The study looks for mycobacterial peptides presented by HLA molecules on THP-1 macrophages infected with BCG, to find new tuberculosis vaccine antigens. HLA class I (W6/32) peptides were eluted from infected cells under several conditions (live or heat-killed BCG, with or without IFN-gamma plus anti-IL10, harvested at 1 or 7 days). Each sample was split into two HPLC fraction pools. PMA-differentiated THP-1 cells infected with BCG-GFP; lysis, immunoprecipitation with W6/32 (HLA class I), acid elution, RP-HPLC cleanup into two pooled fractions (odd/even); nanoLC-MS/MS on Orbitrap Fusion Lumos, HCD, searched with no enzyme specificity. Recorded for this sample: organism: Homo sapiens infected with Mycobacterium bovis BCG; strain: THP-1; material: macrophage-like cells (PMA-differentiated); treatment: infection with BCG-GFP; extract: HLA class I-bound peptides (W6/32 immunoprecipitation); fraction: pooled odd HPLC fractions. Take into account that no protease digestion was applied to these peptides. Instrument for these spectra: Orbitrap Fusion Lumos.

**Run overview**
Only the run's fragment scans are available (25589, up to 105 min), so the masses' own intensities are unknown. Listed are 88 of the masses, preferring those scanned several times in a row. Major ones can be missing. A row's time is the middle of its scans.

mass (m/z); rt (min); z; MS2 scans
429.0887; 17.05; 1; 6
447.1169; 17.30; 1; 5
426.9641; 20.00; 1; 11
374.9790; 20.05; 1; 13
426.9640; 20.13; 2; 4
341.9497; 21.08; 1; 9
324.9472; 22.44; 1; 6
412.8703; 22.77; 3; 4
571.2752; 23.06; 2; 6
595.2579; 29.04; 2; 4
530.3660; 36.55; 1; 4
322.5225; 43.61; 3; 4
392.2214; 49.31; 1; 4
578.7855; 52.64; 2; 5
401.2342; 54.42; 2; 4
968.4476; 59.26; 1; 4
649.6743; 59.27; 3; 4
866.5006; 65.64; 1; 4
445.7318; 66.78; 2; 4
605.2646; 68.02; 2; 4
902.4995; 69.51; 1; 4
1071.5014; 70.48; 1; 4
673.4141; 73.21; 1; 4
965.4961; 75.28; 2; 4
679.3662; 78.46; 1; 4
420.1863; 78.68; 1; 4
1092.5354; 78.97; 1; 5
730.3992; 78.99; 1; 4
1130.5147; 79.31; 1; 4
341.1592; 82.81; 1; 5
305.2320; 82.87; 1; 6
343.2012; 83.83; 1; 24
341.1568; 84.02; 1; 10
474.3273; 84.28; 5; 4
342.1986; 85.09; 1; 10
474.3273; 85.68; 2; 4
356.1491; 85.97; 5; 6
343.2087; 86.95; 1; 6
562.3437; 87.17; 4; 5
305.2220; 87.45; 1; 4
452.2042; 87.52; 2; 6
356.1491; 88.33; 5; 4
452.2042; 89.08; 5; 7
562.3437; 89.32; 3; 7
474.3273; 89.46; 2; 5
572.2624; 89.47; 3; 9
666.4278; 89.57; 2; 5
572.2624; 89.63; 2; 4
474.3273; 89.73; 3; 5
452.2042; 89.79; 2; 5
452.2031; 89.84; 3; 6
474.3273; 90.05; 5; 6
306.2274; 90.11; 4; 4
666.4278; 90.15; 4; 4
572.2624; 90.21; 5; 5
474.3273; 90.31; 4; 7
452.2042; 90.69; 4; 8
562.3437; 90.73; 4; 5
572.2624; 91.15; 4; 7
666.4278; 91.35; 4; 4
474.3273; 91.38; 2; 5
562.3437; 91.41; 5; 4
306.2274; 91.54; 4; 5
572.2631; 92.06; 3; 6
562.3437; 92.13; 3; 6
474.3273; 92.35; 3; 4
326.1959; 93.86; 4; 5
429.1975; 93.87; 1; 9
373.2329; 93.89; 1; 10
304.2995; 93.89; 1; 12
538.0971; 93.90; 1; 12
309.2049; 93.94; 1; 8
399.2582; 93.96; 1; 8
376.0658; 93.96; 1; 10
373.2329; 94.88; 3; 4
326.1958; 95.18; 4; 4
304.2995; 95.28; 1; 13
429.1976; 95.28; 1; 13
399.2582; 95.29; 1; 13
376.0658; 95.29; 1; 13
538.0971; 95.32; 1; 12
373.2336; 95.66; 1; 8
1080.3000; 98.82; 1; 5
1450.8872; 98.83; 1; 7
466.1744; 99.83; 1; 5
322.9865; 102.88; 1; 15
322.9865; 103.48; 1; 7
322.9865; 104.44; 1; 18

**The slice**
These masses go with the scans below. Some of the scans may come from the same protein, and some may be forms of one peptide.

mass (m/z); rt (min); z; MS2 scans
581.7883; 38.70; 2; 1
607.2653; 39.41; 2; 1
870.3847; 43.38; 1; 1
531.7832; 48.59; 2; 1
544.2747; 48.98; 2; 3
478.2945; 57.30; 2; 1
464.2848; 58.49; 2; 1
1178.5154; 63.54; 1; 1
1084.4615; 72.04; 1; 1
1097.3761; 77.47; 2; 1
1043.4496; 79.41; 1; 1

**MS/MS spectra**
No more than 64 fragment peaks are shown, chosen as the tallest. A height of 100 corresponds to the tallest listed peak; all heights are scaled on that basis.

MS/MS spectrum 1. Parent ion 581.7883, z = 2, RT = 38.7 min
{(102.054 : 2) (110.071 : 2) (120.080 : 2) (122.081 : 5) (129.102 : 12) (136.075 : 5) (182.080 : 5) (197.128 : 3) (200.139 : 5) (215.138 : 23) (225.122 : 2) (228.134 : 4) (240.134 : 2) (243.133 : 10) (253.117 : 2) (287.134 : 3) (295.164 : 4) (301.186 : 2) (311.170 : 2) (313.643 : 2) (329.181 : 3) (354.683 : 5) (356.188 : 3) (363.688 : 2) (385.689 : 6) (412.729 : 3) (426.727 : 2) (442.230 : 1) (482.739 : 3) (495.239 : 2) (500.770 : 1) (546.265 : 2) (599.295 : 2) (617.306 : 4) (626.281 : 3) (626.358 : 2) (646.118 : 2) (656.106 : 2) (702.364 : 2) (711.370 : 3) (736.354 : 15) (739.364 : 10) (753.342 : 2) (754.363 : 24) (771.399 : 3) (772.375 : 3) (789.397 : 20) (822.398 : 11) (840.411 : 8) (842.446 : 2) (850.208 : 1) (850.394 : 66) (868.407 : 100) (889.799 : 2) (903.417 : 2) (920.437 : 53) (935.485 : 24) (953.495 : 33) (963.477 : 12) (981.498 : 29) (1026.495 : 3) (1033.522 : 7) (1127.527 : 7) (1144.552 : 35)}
Fragment annotation:
182.080	y1+ +Y
295.164	y2+ +I
546.265	y4+ +HN
702.364	y5+ +R
789.397	y6+ +S
920.437	y7+ +M
1033.522	y8+ +L
243.133	b2+ +EL
617.306	b5+ +MSR
754.363	b6+ +H
868.407	b7+ +N
981.498	b8+ +I
772.375	y6-NH3+
903.417	y7-NH3+
225.122	b2-H2O+
599.295	b5-H2O+
736.354	b6-H2O+
850.394	b7-H2O+
963.477	b8-H2O+
482.739	b8-NH3++
102.054	a1+
215.138	a2+
840.411	a7+
953.495	a8+
200.139	internal NI-CO
228.134	internal NI
495.239	internal SRHN
110.071	H immonium
136.075	Y immonium
Proposed sequence: ELMSRHNIY
How sure: high
From: 5-aminolevulinate synthase, non-specific, mitochondrial (ALAS1, P13196, Homo sapiens)

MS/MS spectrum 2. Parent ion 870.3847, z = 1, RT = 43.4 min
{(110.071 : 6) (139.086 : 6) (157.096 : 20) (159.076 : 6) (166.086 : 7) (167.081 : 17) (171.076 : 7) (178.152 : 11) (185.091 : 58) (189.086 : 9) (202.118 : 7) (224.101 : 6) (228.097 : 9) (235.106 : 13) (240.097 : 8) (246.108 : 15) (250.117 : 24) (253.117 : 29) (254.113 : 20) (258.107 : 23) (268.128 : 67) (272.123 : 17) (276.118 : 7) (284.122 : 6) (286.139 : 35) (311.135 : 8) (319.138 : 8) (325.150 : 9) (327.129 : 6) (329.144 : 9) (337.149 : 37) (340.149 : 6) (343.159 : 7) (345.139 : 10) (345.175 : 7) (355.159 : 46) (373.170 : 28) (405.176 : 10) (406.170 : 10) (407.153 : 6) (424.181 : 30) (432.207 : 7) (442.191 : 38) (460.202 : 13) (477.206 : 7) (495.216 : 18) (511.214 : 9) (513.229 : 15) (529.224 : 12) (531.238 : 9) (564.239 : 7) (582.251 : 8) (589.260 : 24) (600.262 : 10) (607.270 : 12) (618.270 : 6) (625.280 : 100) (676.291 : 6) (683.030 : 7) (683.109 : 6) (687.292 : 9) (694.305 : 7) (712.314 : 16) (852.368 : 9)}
Fragment annotation:
166.086	y1+ +F
253.117	y2+ +S
340.149	y3+ +S
185.091	b2+ +SP
286.139	b3+ +T
373.170	b4+ +S
460.202	b5+ +S
531.238	b6+ +A
618.270	b7+ +S
235.106	y2-H2O+
355.159	b4-H2O+
442.191	b5-H2O+
513.229	b6-H2O+
600.262	b7-H2O+
687.292	b8-H2O+
157.096	a2+
345.175	a4+
432.207	a5+
852.368	p-H2O+
228.097	internal SSA-H2O
246.108	internal SSA
258.107	internal TSS-H2O
276.118	internal TSS
Proposed sequence: SPTSSASSF
How sure: low
Other candidates: SASPSTSSF [low]

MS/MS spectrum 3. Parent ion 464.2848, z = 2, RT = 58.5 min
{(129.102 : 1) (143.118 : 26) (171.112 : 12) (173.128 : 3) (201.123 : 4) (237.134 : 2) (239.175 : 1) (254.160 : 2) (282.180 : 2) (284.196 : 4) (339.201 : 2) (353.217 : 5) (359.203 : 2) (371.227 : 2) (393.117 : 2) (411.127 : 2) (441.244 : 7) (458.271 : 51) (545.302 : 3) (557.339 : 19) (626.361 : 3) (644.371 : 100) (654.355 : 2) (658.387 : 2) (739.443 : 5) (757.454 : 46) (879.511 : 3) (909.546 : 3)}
Fragment annotation:
458.271	y4+
557.339	y5+ +V
644.371	y6+ +S
757.454	y7+ +L
171.112	b2+ +GL
284.196	b3+ +L
371.227	b4+ +S
441.244	y4-NH3+
626.361	y6-H2O+
739.443	y7-H2O+
353.217	b4-H2O+
143.118	a2+
173.128	internal LS-CO
201.123	internal LS
254.160	internal PR
Proposed sequence: GLLSVPRSV
How sure: high
From: Peptidyl-prolyl cis-trans isomerase F, mitochondrial (PPIF, P30405, Homo sapiens)

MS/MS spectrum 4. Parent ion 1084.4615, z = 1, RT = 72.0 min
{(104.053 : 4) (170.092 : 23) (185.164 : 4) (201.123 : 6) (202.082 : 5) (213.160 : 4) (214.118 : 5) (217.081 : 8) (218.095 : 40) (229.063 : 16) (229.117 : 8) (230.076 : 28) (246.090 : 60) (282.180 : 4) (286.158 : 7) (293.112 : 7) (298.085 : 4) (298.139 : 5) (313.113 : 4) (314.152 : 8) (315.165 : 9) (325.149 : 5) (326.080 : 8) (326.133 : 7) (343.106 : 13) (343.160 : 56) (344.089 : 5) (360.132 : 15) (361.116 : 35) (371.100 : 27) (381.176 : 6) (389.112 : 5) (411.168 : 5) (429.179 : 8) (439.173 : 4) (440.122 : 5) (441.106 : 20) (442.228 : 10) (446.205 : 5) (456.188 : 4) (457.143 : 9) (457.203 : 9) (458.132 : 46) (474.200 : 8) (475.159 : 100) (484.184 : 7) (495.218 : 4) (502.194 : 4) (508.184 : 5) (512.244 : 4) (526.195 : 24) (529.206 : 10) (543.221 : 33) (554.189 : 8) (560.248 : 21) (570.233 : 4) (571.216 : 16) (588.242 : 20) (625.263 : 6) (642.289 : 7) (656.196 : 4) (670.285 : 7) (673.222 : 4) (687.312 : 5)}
Fragment annotation:
246.090	b2+ +NM
360.132	b3+ +N
475.159	b4+ +D
588.242	b5+ +L
687.312	b6+ +V
293.112	y2-H2O+
457.143	b4-H2O+
458.132	b4-NH3+
570.233	b5-H2O+
571.216	b5-NH3+
670.285	b6-NH3+
218.095	a2+
560.248	a5+
343.160	internal NDL
361.116	internal MND
442.228	internal NDLV
474.200	internal MNDL
104.053	M immonium
Proposed sequence: NMNDLVSEY
How sure: high
From: Tubulin beta-4A chain (TUBB4A, P04350, Homo sapiens) (or a close relative)

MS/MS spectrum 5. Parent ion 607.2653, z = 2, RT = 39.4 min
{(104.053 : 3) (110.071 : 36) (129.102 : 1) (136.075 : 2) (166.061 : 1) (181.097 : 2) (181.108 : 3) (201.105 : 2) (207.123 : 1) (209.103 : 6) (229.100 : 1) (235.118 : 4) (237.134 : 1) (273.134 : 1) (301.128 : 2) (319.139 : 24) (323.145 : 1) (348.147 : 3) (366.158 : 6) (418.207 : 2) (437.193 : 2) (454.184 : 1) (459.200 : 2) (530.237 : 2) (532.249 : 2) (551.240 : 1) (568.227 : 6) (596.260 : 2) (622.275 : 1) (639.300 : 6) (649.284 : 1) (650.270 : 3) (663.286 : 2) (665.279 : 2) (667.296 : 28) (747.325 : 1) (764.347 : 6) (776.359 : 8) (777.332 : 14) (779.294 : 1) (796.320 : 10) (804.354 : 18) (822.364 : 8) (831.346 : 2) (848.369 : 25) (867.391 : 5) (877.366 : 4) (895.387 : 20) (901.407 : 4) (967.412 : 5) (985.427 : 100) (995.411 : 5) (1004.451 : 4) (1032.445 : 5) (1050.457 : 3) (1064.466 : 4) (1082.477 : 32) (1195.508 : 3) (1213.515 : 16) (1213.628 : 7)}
Fragment annotation:
319.139	y2+ +HY
418.207	y3+ +V
532.249	y4+ +N
663.286	y5+ +M
777.332	y6+ +N
848.369	y7+ +A
985.427	y8+ +H
1082.477	y9+ +P
229.100	b2+ +MP
366.158	b3+ +H
437.193	b4+ +A
551.240	b5+ +N
796.320	b7+ +MN
895.387	b8+ +V
1032.445	b9+ +H
301.128	y2-H2O+
831.346	y7-NH3+
348.147	b3-H2O+
779.294	b7-NH3+
201.105	a2+
867.391	a8+
1004.451	a9+
1213.515	p+
181.108	internal HA-CO
207.123	internal PH-CO
209.103	internal HA
235.118	internal PH
237.134	internal VH
323.145	internal HAN
454.184	internal HANM
459.200	internal NMNV
665.279	internal PHANMN
104.053	M immonium
110.071	H immonium
136.075	Y immonium
Proposed sequence: MPHANMNVHY
How sure: high
From: MSL complex subunit 3 (MSL3, Q8N5Y2, Homo sapiens)

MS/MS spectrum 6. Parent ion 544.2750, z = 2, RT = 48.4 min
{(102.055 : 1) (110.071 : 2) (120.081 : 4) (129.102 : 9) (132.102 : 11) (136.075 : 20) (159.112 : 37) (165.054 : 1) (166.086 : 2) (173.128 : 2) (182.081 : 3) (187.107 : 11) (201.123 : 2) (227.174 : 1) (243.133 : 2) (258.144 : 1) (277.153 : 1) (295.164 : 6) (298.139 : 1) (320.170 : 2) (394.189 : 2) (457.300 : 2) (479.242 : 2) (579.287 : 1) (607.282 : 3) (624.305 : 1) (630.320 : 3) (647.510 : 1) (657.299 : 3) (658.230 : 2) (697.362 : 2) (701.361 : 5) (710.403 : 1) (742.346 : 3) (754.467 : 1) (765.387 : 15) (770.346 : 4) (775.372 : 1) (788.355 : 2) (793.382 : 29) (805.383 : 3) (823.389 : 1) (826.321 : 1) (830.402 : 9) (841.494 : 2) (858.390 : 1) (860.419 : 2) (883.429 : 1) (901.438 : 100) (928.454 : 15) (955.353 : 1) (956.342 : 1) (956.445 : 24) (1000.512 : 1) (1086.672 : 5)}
Fragment annotation:
132.102	y1+ +L
295.164	y2+ +Y
701.361	y5+ +RSY
830.402	y6+ +E
901.438	y7+ +A
1000.512	y8+ +V
187.107	b2+ +SV
258.144	b3+ +A
630.320	b6+ +ERS
793.382	b7+ +Y
956.445	b8+ +Y
277.153	y2-H2O+
883.429	y7-H2O+
775.372	b7-H2O+
159.112	a2+
765.387	a7+
928.454	a8+
102.055	E immonium
136.075	Y immonium
Proposed sequence: SVAERSYYL
How sure: high
From: HMG domain-containing protein 3 (HMGXB3, Q12766, Homo sapiens)

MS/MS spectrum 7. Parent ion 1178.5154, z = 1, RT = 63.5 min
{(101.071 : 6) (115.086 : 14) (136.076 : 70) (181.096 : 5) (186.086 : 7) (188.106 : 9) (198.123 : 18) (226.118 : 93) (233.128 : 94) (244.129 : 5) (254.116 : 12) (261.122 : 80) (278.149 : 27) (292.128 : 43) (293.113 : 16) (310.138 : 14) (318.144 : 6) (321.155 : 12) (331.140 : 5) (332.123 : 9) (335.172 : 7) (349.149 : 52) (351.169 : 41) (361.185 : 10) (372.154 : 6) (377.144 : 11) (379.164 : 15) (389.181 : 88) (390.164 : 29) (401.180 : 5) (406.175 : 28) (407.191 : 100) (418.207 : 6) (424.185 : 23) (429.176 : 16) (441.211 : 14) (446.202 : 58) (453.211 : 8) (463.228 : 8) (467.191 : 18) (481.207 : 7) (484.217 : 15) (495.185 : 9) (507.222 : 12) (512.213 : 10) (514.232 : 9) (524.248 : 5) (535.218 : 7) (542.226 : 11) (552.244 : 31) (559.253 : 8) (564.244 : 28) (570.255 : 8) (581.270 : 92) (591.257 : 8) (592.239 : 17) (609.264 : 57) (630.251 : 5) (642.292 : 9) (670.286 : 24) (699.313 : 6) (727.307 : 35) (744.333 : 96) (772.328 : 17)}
Fragment annotation:
310.138	y2+ +QY
407.191	y3+ +P
570.255	y4+ +Y
261.122	b2+ +YP
424.185	b3+ +Y
552.244	b4+ +Q
609.264	b5+ +G
772.328	b6+ +Y
292.128	y2-H2O+
389.181	y3-H2O+
535.218	b4-NH3+
591.257	b5-H2O+
592.239	b5-NH3+
233.128	a2+
524.248	a4+
581.270	a5+
744.333	a6+
318.144	internal GYP
349.149	internal YQG
446.202	internal PYQG
512.213	internal YQGY
101.071	Q immonium
136.076	Y immonium
Proposed sequence: YPYQGYPQY
How sure: high
From: Cysteine-rich and transmembrane domain-containing protein 1 (CYSTM1, Q9H1C7, Homo sapiens)

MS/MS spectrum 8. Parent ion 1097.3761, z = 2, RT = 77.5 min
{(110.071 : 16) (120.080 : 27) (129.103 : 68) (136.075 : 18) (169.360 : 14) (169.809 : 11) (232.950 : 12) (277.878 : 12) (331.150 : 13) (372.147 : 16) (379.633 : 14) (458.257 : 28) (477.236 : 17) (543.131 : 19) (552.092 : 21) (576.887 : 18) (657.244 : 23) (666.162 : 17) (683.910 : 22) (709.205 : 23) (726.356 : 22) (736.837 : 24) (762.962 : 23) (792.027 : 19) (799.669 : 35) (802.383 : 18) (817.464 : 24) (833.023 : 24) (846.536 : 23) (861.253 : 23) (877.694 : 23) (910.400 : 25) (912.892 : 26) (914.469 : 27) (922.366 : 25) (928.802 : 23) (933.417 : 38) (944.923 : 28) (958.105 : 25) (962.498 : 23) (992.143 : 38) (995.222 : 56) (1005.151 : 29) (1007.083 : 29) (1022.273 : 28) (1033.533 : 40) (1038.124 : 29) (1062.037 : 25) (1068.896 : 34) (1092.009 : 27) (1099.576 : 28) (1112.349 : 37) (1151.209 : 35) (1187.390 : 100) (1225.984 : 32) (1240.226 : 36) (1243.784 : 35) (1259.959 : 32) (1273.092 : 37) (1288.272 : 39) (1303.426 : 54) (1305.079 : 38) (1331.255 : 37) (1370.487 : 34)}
Fragment annotation: none made
Proposed sequence: unidentified

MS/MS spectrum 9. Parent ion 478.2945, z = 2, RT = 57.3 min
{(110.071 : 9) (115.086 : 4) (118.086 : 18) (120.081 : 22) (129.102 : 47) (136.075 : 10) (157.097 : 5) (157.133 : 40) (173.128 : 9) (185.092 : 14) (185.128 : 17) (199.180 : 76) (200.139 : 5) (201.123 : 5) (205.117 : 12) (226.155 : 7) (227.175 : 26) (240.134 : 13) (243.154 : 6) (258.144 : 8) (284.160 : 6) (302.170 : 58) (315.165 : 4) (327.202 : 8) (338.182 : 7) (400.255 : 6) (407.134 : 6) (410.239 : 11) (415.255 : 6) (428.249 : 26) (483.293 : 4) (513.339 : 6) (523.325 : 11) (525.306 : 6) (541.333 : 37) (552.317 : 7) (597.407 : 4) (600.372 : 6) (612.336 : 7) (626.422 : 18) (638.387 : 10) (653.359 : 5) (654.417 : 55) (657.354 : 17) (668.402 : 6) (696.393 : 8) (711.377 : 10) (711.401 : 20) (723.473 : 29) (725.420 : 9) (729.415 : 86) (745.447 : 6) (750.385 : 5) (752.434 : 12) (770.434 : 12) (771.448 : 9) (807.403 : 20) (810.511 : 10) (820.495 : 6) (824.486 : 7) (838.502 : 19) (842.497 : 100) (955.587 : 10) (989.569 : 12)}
Fragment annotation:
118.086	y1+ +V
205.117	y2+ +S
302.170	y3+ +P
415.255	y4+ +L
600.372	y6+ +KG
729.415	y7+ +E
842.497	y8+ +L
227.175	b2+ +LL
541.333	b5+ +EKG
654.417	b6+ +L
838.502	b8+ +PS
284.160	y3-H2O+
711.401	y7-H2O+
824.486	y8-H2O+
523.325	b5-H2O+
820.495	b8-H2O+
199.180	a2+
513.339	a5+
626.422	a6+
810.511	a8+
955.587	p+
157.097	internal PS-CO
185.092	internal PS
240.134	internal EK-H2O
258.144	internal EK
315.165	internal EKG
428.249	internal LEKG
Proposed sequence: LLEKGLPSV
How sure: high
From: Protein furry homolog (FRY, Q5TBA9, Homo sapiens)

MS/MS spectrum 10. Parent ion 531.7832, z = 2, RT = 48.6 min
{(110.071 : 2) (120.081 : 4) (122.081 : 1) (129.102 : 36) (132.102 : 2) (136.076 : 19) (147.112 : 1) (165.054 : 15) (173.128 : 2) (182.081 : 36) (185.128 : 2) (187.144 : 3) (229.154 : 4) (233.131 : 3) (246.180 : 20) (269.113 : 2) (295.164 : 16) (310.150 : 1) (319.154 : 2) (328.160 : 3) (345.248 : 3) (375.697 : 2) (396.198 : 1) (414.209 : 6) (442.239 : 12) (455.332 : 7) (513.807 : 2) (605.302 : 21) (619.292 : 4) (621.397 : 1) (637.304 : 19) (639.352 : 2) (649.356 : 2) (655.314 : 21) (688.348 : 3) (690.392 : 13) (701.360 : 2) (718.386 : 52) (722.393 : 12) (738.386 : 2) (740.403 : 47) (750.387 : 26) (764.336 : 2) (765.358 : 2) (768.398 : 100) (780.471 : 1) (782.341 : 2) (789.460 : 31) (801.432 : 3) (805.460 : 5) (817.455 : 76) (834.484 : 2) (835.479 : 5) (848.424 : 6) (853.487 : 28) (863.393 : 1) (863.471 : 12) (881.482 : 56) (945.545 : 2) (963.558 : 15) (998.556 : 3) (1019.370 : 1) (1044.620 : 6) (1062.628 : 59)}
Fragment annotation:
182.081	y1+ +Y
295.164	y2+ +L
649.356	y6+
805.460	y7+ +R
414.209	b3+ +EQR
655.314	b6+ +PGS
328.160	b6++
768.398	b7+ +I
881.482	b8+ +L
396.198	b3-H2O+
637.304	b6-H2O+
319.154	b6-H2O++
750.387	b7-H2O+
375.697	b7-H2O++
863.471	b8-H2O+
740.403	a7+
853.487	a8+
136.076	Y immonium
Proposed sequence: EQRPGSILY
How sure: high
From: Protein furry homolog (FRY, Q5TBA9, Homo sapiens)
Likely interfering peptide: RVADYIVKV, 2+, precursor 531.82. Ions: y2+ 246.180, y3+ 345.248, b4+ 442.239, b5+ 605.302, y5+ 621.397, b6+ 718.386, b7+ 817.455, b8+ 945.545

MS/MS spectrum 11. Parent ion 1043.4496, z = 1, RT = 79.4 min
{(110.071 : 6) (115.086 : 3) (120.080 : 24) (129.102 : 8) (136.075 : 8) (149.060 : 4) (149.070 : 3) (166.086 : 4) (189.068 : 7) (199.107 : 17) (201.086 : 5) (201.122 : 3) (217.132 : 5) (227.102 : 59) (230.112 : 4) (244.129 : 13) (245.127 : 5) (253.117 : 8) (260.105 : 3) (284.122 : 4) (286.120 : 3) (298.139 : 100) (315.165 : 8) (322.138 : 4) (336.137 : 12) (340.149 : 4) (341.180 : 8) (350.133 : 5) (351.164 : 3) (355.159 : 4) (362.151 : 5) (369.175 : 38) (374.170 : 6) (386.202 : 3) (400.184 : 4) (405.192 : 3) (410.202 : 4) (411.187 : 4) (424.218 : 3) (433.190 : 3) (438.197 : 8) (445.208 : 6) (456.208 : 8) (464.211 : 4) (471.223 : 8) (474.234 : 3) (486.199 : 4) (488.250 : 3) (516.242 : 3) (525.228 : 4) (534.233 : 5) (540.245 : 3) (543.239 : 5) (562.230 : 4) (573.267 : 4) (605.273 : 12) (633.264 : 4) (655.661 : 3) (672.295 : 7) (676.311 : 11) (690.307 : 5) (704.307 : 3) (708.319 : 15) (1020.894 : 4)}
Fragment annotation:
166.086	y1+ +F
253.117	y2+ +S
340.149	y3+ +S
411.187	y4+ +A
708.319	y7+ +PEA
189.068	b2+ +MG
336.137	b3+ +F
433.190	b4+ +P
562.230	b5+ +E
633.264	b6+ +A
704.307	b7+ +A
322.138	y3-H2O+
464.211	y5-H2O+
690.307	y7-H2O+
405.192	a4+
534.233	a5+
605.273	a6+
676.311	a7+
120.080	F immonium
Proposed sequence: MGFPEAASSF
How sure: high
From: Sterol carrier protein 2 (SCP2, P22307, Homo sapiens)

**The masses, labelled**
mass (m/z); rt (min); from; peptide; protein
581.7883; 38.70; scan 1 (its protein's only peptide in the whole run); ELMSRHNIY; ALAS1 (rests on one peptide)
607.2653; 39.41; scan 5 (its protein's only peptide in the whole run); MPHANMNVHY; MSL3 (rests on one peptide)
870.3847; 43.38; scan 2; SPTSSASSF (only a guess); -
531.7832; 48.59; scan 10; EQRPGSILY; FRY
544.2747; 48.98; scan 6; SVAERSYYL; HMGXB3
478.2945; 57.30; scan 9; LLEKGLPSV; FRY
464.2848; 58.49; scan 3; GLLSVPRSV; PPIF
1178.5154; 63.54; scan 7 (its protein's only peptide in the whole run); YPYQGYPQY; CYSTM1 (rests on one peptide)
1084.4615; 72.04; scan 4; NMNDLVSEY; TUBB4A (or a close relative)
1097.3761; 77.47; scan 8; unassigned; -
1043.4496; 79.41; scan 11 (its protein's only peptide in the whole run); MGFPEAASSF; SCP2 (rests on one peptide)

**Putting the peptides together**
- Scans 9 and 10: 2 peptides of Protein furry homolog (FRY, Q5TBA9, Homo sapiens). These scans cover residues 1297-1305 and 2230-2238 of its 3013 residues.